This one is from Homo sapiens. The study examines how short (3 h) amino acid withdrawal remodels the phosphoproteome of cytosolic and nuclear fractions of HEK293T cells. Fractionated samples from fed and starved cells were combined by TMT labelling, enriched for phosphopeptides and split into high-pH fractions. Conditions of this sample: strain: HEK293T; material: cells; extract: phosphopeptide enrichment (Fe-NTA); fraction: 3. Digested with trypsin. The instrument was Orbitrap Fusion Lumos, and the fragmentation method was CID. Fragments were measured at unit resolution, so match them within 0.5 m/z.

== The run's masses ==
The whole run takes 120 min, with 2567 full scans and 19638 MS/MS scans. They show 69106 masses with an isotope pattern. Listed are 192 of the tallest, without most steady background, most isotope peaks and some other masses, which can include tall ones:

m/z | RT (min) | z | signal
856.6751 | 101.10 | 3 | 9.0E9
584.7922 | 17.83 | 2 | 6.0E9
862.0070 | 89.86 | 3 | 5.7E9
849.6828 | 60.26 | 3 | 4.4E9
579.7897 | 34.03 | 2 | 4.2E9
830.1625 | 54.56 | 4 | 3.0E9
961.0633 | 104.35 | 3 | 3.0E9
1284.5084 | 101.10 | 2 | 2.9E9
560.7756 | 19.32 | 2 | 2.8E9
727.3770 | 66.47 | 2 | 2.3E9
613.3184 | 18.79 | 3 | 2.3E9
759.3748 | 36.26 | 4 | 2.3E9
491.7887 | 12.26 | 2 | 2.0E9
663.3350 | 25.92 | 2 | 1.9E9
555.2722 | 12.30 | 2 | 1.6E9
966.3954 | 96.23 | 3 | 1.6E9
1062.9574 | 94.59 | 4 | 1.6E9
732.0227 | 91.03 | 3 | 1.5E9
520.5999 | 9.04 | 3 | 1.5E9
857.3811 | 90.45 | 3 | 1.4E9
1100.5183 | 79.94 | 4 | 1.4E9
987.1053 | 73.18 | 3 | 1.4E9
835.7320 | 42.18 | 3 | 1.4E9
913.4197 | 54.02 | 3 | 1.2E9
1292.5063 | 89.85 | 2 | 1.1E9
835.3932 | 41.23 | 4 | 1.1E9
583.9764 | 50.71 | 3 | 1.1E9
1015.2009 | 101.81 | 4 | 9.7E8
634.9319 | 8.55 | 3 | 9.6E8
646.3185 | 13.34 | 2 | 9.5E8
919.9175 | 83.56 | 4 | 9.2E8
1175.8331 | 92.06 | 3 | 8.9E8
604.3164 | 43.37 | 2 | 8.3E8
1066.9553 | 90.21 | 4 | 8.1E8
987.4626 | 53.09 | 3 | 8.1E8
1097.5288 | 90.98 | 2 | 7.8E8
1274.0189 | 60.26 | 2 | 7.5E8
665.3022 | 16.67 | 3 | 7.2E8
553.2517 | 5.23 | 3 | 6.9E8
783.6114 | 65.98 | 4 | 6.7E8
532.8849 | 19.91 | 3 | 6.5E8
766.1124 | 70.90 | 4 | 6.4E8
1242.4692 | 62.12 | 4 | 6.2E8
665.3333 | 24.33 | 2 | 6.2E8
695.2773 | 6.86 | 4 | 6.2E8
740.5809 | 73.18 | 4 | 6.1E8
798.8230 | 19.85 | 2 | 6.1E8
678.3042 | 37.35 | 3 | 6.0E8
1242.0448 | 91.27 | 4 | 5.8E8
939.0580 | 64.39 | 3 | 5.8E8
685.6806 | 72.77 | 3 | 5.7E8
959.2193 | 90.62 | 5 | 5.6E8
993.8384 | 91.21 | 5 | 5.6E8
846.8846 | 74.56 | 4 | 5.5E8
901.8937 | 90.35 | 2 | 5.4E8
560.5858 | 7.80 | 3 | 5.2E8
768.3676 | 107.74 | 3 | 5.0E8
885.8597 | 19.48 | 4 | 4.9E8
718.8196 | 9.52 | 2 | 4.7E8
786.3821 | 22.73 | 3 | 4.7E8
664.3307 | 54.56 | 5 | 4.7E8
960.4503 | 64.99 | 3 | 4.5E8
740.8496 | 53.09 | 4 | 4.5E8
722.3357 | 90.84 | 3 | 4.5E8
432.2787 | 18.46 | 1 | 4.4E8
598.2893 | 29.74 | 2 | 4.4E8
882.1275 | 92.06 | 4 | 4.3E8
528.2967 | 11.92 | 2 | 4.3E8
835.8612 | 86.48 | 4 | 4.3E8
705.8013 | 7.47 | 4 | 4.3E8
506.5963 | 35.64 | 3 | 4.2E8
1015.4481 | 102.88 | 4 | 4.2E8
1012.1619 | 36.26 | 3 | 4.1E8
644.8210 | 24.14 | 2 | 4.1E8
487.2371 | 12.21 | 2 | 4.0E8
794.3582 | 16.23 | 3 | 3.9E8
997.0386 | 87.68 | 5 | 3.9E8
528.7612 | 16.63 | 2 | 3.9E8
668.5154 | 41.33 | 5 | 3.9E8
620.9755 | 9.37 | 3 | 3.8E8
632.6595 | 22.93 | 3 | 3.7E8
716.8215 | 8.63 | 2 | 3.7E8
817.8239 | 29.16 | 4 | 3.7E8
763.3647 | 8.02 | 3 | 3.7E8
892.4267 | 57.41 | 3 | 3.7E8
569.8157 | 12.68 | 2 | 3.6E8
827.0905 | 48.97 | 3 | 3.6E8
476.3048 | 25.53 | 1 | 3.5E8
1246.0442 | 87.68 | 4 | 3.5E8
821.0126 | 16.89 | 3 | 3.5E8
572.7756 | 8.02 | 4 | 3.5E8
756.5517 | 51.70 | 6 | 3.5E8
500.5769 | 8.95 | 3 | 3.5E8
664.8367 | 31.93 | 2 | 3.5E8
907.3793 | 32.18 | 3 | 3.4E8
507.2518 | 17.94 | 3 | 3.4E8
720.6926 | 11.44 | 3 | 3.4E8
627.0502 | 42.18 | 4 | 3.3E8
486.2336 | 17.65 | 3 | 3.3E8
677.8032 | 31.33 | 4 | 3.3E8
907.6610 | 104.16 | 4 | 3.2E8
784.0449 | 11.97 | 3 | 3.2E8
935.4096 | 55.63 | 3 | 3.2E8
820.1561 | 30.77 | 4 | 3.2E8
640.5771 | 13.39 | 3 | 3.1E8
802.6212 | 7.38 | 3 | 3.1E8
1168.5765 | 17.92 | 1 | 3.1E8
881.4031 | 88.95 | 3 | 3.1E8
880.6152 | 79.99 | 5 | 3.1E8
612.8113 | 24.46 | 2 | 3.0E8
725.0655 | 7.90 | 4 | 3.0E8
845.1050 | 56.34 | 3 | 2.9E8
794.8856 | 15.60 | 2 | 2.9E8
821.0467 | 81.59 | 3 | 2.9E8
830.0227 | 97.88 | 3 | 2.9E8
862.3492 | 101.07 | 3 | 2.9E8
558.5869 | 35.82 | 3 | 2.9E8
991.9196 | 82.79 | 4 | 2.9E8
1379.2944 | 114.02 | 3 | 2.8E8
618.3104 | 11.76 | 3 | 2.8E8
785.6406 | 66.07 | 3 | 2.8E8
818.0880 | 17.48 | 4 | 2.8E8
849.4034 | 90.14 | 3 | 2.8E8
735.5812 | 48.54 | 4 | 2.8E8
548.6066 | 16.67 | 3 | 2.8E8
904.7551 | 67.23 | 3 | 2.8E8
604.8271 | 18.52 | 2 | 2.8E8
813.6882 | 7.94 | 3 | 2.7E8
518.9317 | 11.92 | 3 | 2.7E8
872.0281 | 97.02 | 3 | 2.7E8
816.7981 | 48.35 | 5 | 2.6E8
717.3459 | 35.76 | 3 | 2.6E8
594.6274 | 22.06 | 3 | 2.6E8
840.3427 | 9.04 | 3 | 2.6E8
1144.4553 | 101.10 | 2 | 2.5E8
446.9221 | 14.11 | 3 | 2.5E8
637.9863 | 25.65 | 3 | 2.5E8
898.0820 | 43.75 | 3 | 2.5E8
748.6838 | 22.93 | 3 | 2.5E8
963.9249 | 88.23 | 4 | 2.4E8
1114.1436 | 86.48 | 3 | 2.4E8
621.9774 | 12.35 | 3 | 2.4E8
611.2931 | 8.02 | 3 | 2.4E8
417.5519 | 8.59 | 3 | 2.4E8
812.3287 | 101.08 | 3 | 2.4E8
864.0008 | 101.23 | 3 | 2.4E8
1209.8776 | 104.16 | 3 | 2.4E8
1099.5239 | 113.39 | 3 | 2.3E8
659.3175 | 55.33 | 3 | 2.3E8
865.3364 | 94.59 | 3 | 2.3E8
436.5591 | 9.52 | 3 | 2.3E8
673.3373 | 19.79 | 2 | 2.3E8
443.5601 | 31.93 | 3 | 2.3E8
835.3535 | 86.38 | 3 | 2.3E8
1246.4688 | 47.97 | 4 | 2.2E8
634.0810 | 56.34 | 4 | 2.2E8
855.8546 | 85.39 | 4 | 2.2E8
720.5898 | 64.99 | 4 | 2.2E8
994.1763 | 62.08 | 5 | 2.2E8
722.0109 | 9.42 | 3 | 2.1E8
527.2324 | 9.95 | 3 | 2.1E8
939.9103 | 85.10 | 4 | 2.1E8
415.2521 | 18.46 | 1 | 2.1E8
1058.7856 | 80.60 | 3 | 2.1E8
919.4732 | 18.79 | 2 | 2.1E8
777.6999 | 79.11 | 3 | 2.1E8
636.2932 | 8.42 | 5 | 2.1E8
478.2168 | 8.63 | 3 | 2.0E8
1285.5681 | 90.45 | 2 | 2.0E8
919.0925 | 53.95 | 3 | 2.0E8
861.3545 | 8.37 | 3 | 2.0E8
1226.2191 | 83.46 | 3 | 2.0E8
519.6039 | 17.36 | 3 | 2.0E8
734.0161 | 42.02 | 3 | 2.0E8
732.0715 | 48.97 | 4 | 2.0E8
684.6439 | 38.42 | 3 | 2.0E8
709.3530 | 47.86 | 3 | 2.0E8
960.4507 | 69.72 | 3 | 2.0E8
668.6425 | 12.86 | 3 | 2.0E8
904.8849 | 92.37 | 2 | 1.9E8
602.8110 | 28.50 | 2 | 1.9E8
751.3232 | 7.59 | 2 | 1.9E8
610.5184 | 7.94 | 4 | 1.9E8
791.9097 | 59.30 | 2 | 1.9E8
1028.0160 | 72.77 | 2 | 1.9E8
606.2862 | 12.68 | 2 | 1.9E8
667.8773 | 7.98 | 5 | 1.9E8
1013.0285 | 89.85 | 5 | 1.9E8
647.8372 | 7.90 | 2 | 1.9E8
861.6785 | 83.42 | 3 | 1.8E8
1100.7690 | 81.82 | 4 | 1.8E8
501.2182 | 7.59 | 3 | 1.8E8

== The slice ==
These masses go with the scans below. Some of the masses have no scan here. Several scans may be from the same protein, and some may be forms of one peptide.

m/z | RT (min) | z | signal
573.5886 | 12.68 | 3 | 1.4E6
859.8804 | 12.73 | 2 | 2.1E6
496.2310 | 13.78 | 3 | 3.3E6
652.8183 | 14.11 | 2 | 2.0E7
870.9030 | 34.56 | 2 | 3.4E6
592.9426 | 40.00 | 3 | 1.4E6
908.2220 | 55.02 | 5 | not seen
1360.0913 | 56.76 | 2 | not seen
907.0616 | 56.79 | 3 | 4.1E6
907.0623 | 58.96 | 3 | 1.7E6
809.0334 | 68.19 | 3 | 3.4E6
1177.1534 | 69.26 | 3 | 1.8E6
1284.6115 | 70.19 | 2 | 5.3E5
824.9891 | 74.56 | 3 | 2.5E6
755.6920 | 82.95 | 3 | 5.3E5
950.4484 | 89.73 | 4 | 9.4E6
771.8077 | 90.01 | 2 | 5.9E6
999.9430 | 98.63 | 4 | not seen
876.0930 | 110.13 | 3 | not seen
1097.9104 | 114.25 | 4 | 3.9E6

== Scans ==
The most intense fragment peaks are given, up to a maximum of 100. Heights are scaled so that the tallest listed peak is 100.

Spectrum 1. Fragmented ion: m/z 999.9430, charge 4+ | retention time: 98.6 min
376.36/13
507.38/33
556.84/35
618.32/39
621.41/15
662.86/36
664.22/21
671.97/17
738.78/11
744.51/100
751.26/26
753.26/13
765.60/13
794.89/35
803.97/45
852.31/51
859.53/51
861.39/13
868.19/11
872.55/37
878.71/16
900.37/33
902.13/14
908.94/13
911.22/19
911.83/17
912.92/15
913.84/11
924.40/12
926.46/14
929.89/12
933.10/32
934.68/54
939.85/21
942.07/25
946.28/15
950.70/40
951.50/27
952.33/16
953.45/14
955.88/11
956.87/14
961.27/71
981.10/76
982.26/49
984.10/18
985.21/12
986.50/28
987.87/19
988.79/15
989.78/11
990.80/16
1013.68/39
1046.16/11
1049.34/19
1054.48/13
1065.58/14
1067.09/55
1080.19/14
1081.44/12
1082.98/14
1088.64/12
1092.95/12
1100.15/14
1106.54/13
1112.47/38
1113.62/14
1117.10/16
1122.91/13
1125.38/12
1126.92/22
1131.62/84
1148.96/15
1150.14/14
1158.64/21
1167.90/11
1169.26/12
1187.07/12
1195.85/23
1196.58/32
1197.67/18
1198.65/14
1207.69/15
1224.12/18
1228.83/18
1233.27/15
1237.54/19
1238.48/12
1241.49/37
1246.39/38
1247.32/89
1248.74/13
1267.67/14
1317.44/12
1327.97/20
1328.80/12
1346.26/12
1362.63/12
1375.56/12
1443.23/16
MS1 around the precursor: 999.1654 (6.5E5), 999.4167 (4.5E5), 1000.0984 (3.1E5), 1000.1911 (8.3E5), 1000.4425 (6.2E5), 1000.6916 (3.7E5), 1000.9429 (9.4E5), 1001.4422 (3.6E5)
Peptide: [+229.1629]-MQEPGQIVETYTEEDPEGAMSVVS[+79.9663]VETSDDGTTR [0.70]; [+229.1629]-MQEPGQIVETYTEEDPEGAMS[+79.9663]VVSVETSDDGTTR [0.20]
Fragment assignments, taking the likeliest candidate: 664.22 = y6+, 751.26 = y7+, 852.31 = y8+, 981.10 = y9+, 1080.19 = y10+, 1247.32 = y11+, 1346.26 = y12+, 961.27 = y18++, 1067.09 = y20++, 1131.62 = y21++, 1195.85 = y22++, 1246.39 = y23++, 1327.97 = y24++, 1443.23 = y26++, 618.32 = b3+, 900.37 = b6+, 1013.68 = b7+, 1112.47 = b8+, 1241.49 = b9+, 1233.27 = b20++, 1375.56 = b23++, 982.26 = y9+ M+1, 1113.62 = b8+ M+1

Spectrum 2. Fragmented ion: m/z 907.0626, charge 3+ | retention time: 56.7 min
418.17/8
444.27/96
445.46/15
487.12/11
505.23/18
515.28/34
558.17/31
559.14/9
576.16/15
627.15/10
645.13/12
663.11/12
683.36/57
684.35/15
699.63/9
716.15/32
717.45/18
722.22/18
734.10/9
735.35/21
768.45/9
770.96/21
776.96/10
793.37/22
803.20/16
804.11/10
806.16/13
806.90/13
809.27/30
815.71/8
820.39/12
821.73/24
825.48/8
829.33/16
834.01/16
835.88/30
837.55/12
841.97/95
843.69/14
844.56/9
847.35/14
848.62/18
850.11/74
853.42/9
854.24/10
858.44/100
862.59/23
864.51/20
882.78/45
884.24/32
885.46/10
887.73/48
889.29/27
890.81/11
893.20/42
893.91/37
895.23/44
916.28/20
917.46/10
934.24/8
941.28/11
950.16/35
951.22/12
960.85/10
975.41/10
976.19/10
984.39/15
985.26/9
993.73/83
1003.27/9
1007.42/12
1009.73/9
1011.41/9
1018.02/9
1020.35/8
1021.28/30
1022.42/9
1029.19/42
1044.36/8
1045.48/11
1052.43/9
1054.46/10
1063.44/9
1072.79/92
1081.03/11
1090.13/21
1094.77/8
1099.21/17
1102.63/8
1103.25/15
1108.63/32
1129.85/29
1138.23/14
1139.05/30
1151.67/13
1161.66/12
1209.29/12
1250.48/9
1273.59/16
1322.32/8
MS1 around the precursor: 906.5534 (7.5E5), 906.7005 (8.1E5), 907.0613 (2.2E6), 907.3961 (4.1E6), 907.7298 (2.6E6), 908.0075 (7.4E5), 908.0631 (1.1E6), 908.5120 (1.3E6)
Peptide: [+42.0106]-MEDSASASLSSAAATGTSTST[+79.9663]PAAPTAR [0.90]; [+42.0106]-MEDSASASLSSAAATGTSTS[+79.9663]TPAAPTAR [0.05]
Fragment assignments, taking the likeliest candidate: 444.27 = y4+, 515.28 = y5+, 683.36 = y7+, 864.51 = y8+, 1052.43 = y10+, 735.35 = y15++, 770.96 = y16++, 850.11 = y18++, 893.20 = y19++, 950.16 = y20++, 993.73 = y21++, 1029.19 = y22++, 1072.79 = y23++, 1151.67 = y25++, 1209.29 = y26++, 418.17 = b3+, 505.23 = b4+, 576.16 = b5+, 663.11 = b6+, 1021.28 = b10+, 1250.48 = b13+, 853.42 = y9-H3PO4+, 487.12 = b4-H2O+, 558.17 = b5-H2O+, 1094.77 = b23-NH3++, 445.46 = y4+ M+1, 559.14 = b5-H2O+ M+1, 684.35 = y7+ M+1, 1022.42 = b10+ M+1

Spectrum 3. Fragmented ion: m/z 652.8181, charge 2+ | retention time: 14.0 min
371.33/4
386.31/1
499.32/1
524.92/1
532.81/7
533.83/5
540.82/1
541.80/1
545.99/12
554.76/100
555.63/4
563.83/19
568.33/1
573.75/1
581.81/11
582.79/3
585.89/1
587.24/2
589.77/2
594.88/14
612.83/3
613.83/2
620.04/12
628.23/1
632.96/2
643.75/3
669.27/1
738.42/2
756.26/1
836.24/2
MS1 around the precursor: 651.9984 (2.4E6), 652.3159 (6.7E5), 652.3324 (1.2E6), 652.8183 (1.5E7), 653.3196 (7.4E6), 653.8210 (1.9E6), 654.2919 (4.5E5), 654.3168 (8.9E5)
Peptide: [+229.1629]-RLS[+79.9663]TS[+79.9663]PVR [0.65]; [+229.1629]-RLST[+79.9663]S[+79.9663]PVR [0.20]; none of these [0.15]
Fragment assignments, taking the likeliest candidate: 371.33 = y3+, 568.33 = b3-H3PO4+, 836.24 = b5-H3PO4+, 643.75 = precursor-H2O++

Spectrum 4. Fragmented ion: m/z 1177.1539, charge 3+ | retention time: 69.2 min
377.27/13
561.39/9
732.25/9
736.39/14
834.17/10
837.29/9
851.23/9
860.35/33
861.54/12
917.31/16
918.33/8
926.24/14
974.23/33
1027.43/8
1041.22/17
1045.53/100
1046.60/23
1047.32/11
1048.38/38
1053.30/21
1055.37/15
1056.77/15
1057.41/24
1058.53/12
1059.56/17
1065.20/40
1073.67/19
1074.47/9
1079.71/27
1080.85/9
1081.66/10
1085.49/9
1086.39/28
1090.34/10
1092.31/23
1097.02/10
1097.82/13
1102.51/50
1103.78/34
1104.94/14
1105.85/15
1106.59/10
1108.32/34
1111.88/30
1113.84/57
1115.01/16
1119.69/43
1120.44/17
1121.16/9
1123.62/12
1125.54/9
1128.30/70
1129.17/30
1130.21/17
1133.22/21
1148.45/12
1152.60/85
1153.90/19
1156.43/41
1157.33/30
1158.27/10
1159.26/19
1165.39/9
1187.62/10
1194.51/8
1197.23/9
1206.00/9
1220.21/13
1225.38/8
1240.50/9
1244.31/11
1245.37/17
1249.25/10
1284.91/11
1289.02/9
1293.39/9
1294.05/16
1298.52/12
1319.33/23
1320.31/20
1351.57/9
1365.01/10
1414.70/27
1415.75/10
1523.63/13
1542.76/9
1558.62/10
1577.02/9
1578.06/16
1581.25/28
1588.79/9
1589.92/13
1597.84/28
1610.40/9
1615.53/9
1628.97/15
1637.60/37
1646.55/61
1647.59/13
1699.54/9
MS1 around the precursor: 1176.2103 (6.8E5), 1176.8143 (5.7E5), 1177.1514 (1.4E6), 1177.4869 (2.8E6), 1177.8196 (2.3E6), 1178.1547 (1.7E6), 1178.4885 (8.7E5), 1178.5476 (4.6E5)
Peptide: [+229.1629]-FPSGNQGGAGPSQGSGGGTGGS[+79.9663]VYTEDNDDDLYG [0.55]; [+229.1629]-FPSGNQGGAGPSQGSGGGT[+79.9663]GGSVYTEDNDDDLYG [0.30]; [+229.1629]-FPSGNQGGAGPSQGS[+79.9663]GGGTGGSVYTEDNDDDLYG [0.05]
Fragment assignments, taking the likeliest candidate: 926.24 = y8+, 1055.37 = y9+, 1156.43 = y10+, 1319.33 = y11+, 1699.54 = y15+, 377.27 = b1+, 561.39 = b3+, 860.35 = b6+, 1045.53 = b9+, 1102.51 = b10+, 1414.70 = b13+, 1187.62 = b24++, 1589.92 = b31++, 1646.55 = b32++, 1085.49 = b10-NH3+, 861.54 = b6+ M+1, 1046.60 = b9+ M+1, 1157.33 = y10+ M+1, 1320.31 = y11+ M+1, 1415.75 = b13+ M+1

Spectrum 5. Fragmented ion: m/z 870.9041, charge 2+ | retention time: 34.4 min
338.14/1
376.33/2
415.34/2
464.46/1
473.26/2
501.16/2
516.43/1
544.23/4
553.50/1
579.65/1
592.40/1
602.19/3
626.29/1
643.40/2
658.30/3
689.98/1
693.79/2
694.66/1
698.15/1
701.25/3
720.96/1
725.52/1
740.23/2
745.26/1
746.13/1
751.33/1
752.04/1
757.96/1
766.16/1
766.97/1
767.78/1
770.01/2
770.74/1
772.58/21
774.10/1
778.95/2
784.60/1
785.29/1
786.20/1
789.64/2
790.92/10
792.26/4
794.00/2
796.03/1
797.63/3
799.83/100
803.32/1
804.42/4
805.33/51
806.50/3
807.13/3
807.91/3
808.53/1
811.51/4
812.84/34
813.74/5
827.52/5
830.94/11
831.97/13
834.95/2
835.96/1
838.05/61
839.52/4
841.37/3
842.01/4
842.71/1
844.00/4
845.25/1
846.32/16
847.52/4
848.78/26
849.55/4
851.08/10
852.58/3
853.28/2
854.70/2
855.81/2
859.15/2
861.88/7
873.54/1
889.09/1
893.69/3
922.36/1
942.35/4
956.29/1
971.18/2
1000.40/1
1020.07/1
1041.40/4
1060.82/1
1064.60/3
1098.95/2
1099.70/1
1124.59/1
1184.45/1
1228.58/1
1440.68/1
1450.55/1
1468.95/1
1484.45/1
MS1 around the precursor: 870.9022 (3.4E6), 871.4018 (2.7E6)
Peptide: [+229.1629]-GQEVETS[+79.9663]VTYYR [0.85]; none of these [0.15]
Fragment assignments: 602.19 = y4+, 701.25 = y5+, 544.23 = b3+, 643.40 = b4+, 772.58 = b5+, 1228.58 = y10-H3PO4+, 942.35 = b7-H3PO4+, 1041.40 = b8-H3PO4+, 861.88 = precursor-H2O++

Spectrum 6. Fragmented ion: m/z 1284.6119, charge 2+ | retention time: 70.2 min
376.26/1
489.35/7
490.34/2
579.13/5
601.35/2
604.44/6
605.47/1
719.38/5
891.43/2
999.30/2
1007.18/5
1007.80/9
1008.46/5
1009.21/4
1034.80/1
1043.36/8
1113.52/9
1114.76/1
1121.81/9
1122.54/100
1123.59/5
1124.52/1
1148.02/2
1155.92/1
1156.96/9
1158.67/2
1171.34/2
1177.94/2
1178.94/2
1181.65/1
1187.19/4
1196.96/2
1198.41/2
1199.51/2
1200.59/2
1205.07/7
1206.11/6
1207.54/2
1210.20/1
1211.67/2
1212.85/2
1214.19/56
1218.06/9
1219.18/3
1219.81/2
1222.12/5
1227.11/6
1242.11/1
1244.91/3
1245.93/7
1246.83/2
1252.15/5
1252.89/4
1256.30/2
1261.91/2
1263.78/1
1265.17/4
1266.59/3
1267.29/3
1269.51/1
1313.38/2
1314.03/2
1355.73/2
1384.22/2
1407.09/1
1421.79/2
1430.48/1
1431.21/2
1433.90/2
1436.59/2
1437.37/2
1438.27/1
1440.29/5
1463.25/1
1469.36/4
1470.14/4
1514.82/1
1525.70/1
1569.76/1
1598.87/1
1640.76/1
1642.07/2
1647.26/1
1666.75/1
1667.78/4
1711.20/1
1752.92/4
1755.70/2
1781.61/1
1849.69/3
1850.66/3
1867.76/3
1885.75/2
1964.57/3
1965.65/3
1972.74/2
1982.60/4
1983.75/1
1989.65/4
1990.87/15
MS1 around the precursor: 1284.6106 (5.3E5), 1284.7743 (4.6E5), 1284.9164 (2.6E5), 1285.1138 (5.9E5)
Peptide: [+229.1629]-YPNDS[+79.9663]VYANWM[+15.9949]LSPSAAK[+229.1629] [0.30]; [+229.1629]-YPNDSVYANWM[+15.9949]LS[+79.9663]PSAAK[+229.1629] [0.10]; none of these [0.60]
Fragment assignments, taking the likeliest candidate: 604.44 = b3+, 719.38 = b4+, 1121.81 = b8-H3PO4+

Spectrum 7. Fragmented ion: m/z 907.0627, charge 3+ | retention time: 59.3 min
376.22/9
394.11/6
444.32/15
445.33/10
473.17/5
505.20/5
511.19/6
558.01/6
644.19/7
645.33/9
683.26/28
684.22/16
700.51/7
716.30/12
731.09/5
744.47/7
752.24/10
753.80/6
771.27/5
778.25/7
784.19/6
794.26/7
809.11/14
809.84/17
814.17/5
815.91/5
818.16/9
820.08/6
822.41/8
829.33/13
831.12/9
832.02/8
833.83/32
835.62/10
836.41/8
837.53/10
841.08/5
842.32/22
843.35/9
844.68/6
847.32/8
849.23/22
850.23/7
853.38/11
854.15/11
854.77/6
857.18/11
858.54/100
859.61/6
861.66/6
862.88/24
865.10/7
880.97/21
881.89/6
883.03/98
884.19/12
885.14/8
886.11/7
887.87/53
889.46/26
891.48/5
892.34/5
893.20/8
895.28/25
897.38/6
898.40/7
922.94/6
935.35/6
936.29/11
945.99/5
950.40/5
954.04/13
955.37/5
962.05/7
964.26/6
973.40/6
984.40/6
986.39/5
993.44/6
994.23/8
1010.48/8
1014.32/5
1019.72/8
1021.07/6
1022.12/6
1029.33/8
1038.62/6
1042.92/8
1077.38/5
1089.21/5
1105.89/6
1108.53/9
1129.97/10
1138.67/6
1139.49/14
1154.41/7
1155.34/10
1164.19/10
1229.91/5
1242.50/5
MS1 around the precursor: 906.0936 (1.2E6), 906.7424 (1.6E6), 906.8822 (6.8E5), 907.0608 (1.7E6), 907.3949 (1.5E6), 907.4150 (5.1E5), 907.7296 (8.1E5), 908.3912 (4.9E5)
Peptide: [+42.0106]-MEDSASASLSSAAATGTSTST[+79.9663]PAAPTAR [0.25]; [+42.0106]-MEDSASASLSSAAATGTSTS[+79.9663]TPAAPTAR [0.20]; [+42.0106]-MEDSAS[+79.9663]ASLSSAAATGTSTSTPAAPTAR [0.15]; [+42.0106]-MEDS[+79.9663]ASASLSSAAATGTSTSTPAAPTAR [0.10]; none of these [0.30]
Fragment assignments, taking the likeliest candidate: 444.32 = y4+, 683.26 = y7+, 1139.49 = y11+, 505.20 = b4+, 1108.53 = b11+, 853.38 = y9-H3PO4+, 716.30 = b7-H2O+

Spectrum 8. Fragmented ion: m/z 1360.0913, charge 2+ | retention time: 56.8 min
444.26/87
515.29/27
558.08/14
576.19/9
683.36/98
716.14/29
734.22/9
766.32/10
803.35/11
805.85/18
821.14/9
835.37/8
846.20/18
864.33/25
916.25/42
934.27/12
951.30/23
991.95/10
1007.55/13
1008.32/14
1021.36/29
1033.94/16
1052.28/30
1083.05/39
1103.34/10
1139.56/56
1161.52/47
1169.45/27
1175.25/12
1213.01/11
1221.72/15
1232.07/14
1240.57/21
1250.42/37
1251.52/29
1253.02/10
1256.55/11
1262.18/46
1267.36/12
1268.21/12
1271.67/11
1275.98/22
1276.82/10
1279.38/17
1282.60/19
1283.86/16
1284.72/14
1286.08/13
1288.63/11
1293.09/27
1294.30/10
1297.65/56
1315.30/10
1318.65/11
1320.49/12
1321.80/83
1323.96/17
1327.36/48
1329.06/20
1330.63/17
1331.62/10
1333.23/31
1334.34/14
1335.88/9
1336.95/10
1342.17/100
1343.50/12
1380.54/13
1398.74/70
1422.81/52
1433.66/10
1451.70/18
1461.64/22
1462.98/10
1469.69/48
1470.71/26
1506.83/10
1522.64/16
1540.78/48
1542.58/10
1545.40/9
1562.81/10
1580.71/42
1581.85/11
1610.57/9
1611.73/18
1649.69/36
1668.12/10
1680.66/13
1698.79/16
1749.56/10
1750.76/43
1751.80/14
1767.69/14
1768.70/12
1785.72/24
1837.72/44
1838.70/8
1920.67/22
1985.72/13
Same neutral mass as scan 2, at another charge and at about the same time. Recurring here: scan 2's b5+, b10+, b13+, y4+, y5+, y7+, y8+ and y10+.
Peptide: [+42.0106]-MEDSASASLSSAAATGTSTST[+79.9663]PAAPTAR [0.98]
Fragment assignments: 444.26 = y4+, 515.29 = y5+, 683.36 = y7+, 864.33 = y8+, 951.30 = y9+, 1052.28 = y10+, 1139.56 = y11+, 1240.57 = y12+, 1297.65 = y13+, 1398.74 = y14+, 1469.69 = y15+, 1540.78 = y16+, 1611.73 = y17+, 1698.79 = y18+, 1785.72 = y19+, 576.19 = b5+, 734.22 = b7+, 821.14 = b8+, 934.27 = b9+, 1021.36 = b10+, 1250.42 = b13+, 1321.80 = b14+, 1422.81 = b15+, 1580.71 = b17+, 766.32 = y8-H3PO4+, 558.08 = b5-H2O+, 716.14 = b7-H2O+, 803.35 = b8-H2O+, 1161.52 = b12-H2O+, 1461.64 = b16-H2O+, 1562.81 = b17-H2O+, 1649.69 = b18-H2O+, 1750.76 = b19-H2O+, 1837.72 = b20-H2O+, 1451.70 = y15-H2O+ or a16+, 1251.52 = b13+ M+1, 1470.71 = y15+ M+1, 1581.85 = b17+ M+1, 1751.80 = b19-H2O+ M+1, 1838.70 = b20-H2O+ M+1

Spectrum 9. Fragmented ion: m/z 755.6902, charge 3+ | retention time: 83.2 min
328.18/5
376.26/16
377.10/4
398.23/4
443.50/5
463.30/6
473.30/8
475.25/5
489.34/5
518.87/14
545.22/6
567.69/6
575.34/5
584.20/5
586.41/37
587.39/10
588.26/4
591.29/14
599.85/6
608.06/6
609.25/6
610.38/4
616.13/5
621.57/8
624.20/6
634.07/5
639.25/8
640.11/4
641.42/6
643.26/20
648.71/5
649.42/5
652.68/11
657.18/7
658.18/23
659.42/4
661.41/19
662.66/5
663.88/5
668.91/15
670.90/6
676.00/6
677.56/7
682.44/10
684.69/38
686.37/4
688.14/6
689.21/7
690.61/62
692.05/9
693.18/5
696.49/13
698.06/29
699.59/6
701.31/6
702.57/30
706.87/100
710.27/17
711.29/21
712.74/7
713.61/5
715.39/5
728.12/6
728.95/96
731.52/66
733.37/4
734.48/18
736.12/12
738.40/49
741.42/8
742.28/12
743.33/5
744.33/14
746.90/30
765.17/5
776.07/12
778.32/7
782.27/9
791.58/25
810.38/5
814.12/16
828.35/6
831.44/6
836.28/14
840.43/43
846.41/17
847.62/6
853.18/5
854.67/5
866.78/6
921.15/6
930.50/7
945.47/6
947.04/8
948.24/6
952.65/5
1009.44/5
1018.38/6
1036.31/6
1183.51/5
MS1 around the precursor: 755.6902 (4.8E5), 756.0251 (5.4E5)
Peptide: [+229.1629]-T[+79.9663]LDRS[+79.9663]GDLGDMEPLK[+229.1629] [0.99]
Fragment assignments: 376.26 = y1+, 489.34 = y2+, 586.41 = y3+, 715.39 = y4+, 846.41 = y5+, 736.12 = y11++, 814.12 = y12++, 639.25 = b3+, 710.27 = b10++, 776.07 = b11++, 840.43 = b12++, 518.87 = b7-H3PO4++, 661.41 = b10-H3PO4++, 791.58 = b12-H3PO4++, 652.68 = b9++ or y10++, 377.10 = y1+ M+1, 587.39 = y3+ M+1

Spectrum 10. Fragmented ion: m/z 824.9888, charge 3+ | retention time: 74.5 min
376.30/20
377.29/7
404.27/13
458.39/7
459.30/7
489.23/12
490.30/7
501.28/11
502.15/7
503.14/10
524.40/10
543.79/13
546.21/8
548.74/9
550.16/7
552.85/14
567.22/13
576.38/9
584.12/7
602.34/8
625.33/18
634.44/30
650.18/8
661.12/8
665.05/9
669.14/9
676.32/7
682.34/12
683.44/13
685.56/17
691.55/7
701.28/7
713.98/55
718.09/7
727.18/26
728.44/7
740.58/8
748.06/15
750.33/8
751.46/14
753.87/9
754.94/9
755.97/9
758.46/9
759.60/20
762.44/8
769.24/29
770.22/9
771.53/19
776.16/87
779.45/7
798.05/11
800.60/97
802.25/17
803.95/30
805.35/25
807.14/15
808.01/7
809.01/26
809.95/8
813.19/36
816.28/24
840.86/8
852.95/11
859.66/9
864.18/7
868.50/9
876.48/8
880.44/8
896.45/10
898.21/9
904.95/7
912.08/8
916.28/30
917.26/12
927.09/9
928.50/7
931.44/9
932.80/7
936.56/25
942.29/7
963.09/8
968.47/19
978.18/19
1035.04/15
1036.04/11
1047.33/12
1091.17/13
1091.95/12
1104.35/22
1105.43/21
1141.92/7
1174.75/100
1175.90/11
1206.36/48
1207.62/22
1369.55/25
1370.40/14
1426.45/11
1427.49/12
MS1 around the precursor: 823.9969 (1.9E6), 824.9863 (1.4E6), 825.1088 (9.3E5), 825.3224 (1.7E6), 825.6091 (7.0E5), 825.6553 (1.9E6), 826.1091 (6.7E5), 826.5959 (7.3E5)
Peptide: [+229.1629]-SMGY[+79.9663]DDLDYGMM[+15.9949]SDYGTAR [0.60]; [+229.1629]-S[+79.9663]MGYDDLDYGMM[+15.9949]SDYGTAR [0.35]
Fragment assignments, taking the likeliest candidate: 404.27 = y4+, 567.22 = y5+, 682.34 = y6+, 769.24 = y7+, 916.28 = y8+, 1047.33 = y9+, 524.40 = y9++, 1104.35 = y10+, 552.85 = y10++, 634.44 = y11++, 978.18 = b6+, 1206.36 = b8+, 1369.55 = b9+, 1426.45 = b10+, 713.98 = b10++, 779.45 = b11++, 852.95 = b12++, 896.45 = b13++, 550.16 = y5-NH3+, 676.32 = b9-H2O++, 748.06 = b4+ or y13++, 770.22 = y7+ M+1, 917.26 = y8+ M+1, 1370.40 = b9+ M+1

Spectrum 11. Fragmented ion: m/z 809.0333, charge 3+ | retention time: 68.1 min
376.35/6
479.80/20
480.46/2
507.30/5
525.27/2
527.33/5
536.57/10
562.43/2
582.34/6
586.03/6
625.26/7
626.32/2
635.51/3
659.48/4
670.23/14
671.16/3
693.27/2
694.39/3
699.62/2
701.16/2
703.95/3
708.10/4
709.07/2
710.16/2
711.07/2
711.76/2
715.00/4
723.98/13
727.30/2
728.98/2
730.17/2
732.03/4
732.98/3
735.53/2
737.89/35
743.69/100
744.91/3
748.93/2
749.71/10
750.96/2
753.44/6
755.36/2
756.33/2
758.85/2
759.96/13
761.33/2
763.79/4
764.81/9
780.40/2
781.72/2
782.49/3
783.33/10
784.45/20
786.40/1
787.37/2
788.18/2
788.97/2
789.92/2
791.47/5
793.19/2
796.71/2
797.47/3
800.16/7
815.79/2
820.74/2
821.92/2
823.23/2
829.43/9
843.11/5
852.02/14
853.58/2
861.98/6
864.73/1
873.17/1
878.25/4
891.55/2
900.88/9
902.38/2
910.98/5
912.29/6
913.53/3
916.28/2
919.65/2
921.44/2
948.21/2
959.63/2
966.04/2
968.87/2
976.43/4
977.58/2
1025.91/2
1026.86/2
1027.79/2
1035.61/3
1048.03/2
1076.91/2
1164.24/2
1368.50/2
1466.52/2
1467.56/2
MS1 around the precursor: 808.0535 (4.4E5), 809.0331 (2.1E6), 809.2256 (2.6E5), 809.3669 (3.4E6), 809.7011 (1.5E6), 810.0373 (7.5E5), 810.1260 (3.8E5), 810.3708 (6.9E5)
Peptide: [+229.1629]-S[+79.9663]LDGAS[+79.9663]VNENHEIYMK[+229.1629] [0.99]
Fragment assignments: 376.35 = y1+, 507.30 = y2+, 670.23 = y3+, 783.33 = y4+, 703.95 = y9++, 900.88 = y13++, 625.26 = b3+, 821.92 = b12++, 852.02 = y13-H3PO4++, 527.33 = b3-H3PO4+, 921.44 = b7-H3PO4+, 829.43 = b13-H3PO4++, 910.98 = b14-H3PO4++, 976.43 = b15-H3PO4++, 626.32 = b3+ M+1, 671.16 = y3+ M+1

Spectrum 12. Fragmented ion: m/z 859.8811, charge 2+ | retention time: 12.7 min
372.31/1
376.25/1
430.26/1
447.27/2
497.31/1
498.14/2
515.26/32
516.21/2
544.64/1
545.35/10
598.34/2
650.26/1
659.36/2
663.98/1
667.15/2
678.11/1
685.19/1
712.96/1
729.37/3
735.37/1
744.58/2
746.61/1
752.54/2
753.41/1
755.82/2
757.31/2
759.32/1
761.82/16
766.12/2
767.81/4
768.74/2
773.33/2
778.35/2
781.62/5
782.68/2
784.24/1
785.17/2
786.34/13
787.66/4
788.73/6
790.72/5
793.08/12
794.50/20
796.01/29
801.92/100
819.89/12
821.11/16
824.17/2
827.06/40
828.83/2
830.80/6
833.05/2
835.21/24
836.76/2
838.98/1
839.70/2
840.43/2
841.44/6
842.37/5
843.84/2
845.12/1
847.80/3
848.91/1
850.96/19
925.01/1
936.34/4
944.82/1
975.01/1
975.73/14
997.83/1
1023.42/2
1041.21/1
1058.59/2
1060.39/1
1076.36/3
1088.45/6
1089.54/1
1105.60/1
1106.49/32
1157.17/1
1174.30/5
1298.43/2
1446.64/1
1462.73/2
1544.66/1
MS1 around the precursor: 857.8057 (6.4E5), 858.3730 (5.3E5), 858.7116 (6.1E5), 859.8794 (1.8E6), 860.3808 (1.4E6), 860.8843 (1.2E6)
Peptide: [+229.1629]-SLDNNYST[+79.9663]PNER [0.98]
Fragment assignments: 515.26 = y4+, 1174.30 = y9+, 545.35 = b3+, 773.33 = b5+, 936.34 = b6+, 598.34 = y5-H3PO4+, 1076.36 = y9-H3PO4+, 1106.49 = b8-H3PO4+, 1446.64 = b11-H3PO4+, 850.96 = precursor-H2O++, 516.21 = y4+ M+1

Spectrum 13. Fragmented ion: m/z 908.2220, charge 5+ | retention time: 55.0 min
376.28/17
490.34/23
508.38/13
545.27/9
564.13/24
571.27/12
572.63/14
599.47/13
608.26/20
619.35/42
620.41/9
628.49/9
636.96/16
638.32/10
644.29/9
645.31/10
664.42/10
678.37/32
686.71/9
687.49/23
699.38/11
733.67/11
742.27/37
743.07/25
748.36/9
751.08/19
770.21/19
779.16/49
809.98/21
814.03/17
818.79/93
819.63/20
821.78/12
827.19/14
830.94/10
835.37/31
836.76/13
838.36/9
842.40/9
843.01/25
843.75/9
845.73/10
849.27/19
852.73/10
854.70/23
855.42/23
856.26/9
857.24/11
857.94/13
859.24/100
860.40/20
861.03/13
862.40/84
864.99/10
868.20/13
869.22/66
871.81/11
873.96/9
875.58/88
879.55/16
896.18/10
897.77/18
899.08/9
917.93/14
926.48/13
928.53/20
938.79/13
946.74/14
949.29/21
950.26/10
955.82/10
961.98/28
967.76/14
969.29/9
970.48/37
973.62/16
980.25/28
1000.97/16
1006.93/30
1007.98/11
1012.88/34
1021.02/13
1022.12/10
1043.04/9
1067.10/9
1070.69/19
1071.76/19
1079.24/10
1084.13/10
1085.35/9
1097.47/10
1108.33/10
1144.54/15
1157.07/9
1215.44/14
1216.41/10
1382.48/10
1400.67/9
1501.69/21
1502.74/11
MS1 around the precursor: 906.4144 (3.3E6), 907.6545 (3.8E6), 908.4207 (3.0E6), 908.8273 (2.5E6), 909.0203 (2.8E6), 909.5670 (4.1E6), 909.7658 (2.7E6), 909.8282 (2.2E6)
Peptide: [+229.1629]-NVQQDNSEAGTQPQVQTDAQQTSQSPPS[+79.9663]PELTSEENK[+229.1629] selected as M+1 [0.75]; [+229.1629]-NVQQDNSEAGTQPQVQTDAQQTSQSPPSPELT[+79.9663]SEENK[+229.1629] selected as M+1 [0.10]
Fragment assignments, taking the likeliest candidate: 376.28 = y1+, 490.34 = y2+, 619.35 = y3+, 748.36 = y4+, 835.37 = y5+, 818.79 = y12++, 862.40 = y13++, 571.27 = b3+, 699.38 = b4+, 928.53 = b6+, 1144.54 = b8+, 1215.44 = b9+, 1501.69 = b12+, 620.41 = y3+ M+1, 1216.41 = b9+ M+1, 1502.74 = b12+ M+1

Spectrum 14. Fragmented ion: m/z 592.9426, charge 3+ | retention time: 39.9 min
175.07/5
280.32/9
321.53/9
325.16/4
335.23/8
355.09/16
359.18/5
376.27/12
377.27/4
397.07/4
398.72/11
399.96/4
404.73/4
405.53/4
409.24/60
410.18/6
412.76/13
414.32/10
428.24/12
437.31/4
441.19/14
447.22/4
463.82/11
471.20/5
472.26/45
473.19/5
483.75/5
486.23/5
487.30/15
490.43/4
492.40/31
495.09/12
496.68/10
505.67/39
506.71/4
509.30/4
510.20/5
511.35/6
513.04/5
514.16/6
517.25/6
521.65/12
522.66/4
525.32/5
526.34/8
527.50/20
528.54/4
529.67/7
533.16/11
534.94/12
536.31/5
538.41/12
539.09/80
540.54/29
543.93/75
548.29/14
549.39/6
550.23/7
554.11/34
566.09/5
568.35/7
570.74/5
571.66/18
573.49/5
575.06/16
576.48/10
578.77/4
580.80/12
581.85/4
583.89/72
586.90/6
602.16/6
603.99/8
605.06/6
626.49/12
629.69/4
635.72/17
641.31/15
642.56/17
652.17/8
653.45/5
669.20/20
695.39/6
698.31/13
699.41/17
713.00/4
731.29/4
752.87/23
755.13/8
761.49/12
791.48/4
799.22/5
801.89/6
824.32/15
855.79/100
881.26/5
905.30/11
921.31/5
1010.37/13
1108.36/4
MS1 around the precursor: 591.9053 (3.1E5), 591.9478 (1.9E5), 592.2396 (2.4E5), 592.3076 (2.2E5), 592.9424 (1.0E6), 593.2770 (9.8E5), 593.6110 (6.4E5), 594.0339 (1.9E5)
Peptide: [+229.1629]-EIPGS[+79.9663]EGELM[+15.9949]PHR [0.99]
Fragment assignments: 175.07 = y1+, 409.24 = y3+, 669.20 = y5+, 335.23 = y5++, 428.24 = y7++, 492.40 = y8++, 576.48 = y9++, 653.45 = y11++, 359.18 = b1+, 472.26 = b2+, 626.49 = b4+, 1108.36 = b8+, 801.89 = b12++, 527.50 = y9-H3PO4++, 695.39 = b5-H3PO4+, 824.32 = b6-H3PO4+, 412.76 = b6-H3PO4++, 505.67 = b8-H3PO4++, 635.72 = b10-H3PO4++, 752.87 = b12-H3PO4++, 441.19 = b7-H3PO4++ or y12-H3PO4+++, 410.18 = y3+ M+1, 473.19 = b2+ M+1

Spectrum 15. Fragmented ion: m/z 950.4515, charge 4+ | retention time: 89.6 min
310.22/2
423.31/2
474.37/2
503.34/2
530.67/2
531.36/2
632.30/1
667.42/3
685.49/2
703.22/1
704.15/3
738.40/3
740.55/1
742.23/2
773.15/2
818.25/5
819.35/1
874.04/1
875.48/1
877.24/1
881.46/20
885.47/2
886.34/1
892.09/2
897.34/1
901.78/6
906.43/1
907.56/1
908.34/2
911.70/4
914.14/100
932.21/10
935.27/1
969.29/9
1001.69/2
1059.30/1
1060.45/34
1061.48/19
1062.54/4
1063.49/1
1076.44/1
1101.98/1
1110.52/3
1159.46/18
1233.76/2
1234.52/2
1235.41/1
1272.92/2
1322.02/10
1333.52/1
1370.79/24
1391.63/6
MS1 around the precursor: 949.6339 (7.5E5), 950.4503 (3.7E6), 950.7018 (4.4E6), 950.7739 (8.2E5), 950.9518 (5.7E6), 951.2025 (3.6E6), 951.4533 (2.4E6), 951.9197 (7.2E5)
Peptide: [+229.1629]-SADEADELPPDLPK[+229.1629]PPS[+79.9663]PAPSS[+79.9663]EDPGLAQPR [0.50]; [+229.1629]-SADEADELPPDLPK[+229.1629]PPS[+79.9663]PAPS[+79.9663]SEDPGLAQPR [0.40]
Fragment assignments, taking the likeliest candidate: 738.40 = y7+, 667.42 = y12++, 932.21 = y17++, 1159.46 = y19++, 773.15 = y19+++, 1322.02 = y22++, 914.14 = y23+++, 818.25 = b6+, 1060.45 = b8+, 530.67 = b8++, 969.29 = b14++, 881.46 = y22+++ or y23-H3PO4+++, 819.35 = b6+ M+1, 1061.48 = b8+ M+1

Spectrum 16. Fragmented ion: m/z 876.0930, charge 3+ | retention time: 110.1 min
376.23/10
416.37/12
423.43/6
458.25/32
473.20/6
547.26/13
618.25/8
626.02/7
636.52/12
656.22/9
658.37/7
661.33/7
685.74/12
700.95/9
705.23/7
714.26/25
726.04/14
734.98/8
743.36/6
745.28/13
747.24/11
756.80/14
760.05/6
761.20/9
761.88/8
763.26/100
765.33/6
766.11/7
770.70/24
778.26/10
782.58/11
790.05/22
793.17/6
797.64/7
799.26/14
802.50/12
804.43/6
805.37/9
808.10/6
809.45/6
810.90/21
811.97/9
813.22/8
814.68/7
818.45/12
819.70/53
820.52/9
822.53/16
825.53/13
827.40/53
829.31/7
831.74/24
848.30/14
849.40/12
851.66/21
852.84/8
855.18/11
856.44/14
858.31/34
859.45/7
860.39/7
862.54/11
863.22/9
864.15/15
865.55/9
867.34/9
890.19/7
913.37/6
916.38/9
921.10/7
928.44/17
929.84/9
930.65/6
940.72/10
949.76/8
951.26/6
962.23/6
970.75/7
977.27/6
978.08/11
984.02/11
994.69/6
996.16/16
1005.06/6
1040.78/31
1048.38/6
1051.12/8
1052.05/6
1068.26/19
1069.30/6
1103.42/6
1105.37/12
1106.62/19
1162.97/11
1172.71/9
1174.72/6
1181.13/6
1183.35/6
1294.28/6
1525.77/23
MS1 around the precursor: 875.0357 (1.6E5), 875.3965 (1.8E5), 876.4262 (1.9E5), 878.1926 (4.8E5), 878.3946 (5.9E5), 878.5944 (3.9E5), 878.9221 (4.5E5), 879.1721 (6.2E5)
Peptide: [+229.1629]-VS[+79.9663]LQALEAEAEAGAETEAMLQR [0.90]
Fragment assignments: 416.37 = y3+, 547.26 = y4+, 618.25 = y5+, 747.24 = y6+, 848.30 = y7+, 1048.38 = y9+, 1105.37 = y10+, 726.04 = b11++, 790.05 = b13++, 825.53 = b14++, 890.19 = b15++, 940.72 = b16++, 1005.06 = b17++, 1040.78 = b18++, 1162.97 = b20++, 996.16 = b17-H2O++

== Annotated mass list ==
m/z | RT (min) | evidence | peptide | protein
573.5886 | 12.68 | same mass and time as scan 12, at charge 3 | [+229.1629]-SLDNNYST[+79.9663]PNER | CTNND1
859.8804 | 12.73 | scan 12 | [+229.1629]-SLDNNYST[+79.9663]PNER | CTNND1
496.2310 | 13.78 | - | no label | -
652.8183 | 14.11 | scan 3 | [+229.1629]-RLS[+79.9663]TS[+79.9663]PVR (site uncertain) | EPB41L3 (or a close relative)
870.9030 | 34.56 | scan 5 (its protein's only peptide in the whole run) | [+229.1629]-GQEVETS[+79.9663]VTYYR | CYB5B (rests on one peptide)
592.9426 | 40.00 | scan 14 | [+229.1629]-EIPGS[+79.9663]EGELM[+15.9949]PHR | NSD1
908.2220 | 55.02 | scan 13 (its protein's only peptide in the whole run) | [+229.1629]-NVQQDNSEAGTQPQVQTDAQQTSQSPPS[+79.9663]PELTSEENK[+229.1629] selected as M+1 (site uncertain) | HSPH1 (rests on one peptide)
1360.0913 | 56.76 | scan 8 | [+42.0106]-MEDSASASLSSAAATGTSTST[+79.9663]PAAPTAR | RSL1D1
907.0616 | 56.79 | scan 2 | [+42.0106]-MEDSASASLSSAAATGTSTST[+79.9663]PAAPTAR (site uncertain) | RSL1D1
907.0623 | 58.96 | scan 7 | [+42.0106]-MEDSASASLSSAAATGTSTST[+79.9663]PAAPTAR (only a guess) | RSL1D1, if the peptide is right
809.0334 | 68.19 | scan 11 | [+229.1629]-S[+79.9663]LDGAS[+79.9663]VNENHEIYMK[+229.1629] | EPB41L3 (or a close relative)
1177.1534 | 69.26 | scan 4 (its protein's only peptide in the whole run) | [+229.1629]-FPSGNQGGAGPSQGSGGGTGGS[+79.9663]VYTEDNDDDLYG (site uncertain) | VCP (rests on one peptide)
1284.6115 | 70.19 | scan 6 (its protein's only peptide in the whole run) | [+229.1629]-YPNDS[+79.9663]VYANWM[+15.9949]LSPSAAK[+229.1629] (only a guess) | RET, if the peptide is right (rests on one peptide)
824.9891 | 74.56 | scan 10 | [+229.1629]-SMGY[+79.9663]DDLDYGMM[+15.9949]SDYGTAR (site uncertain) | CTNND1
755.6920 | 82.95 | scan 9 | [+229.1629]-T[+79.9663]LDRS[+79.9663]GDLGDMEPLK[+229.1629] | CTNND1
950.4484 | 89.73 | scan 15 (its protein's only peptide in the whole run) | [+229.1629]-SADEADELPPDLPK[+229.1629]PPS[+79.9663]PAPSS[+79.9663]EDPGLAQPR (site uncertain) | BAHD1 (rests on one peptide)
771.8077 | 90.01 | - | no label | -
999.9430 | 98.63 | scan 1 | [+229.1629]-MQEPGQIVETYTEEDPEGAMSVVS[+79.9663]VETSDDGTTR (site uncertain) | CTNND1
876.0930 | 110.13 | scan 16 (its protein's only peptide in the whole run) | [+229.1629]-VS[+79.9663]LQALEAEAEAGAETEAMLQR | NHSL3 (rests on one peptide)
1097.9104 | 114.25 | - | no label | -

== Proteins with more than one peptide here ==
- Scans 1, 9, 10 and 12: 4 peptides of Catenin delta-1 (CTNND1, O60716). These scans cover residues 102-135, 288-306, 899-910 and 916-930 of its 968 residues.
- Scans 3 and 11: 2 peptides of Isoform 2 of Band 4.1-like protein 3 (EPB41L3, Q9Y2J2-2). These scans cover residues 443-458 and 577-584 of its 865 residues. Each could also come from a close relative.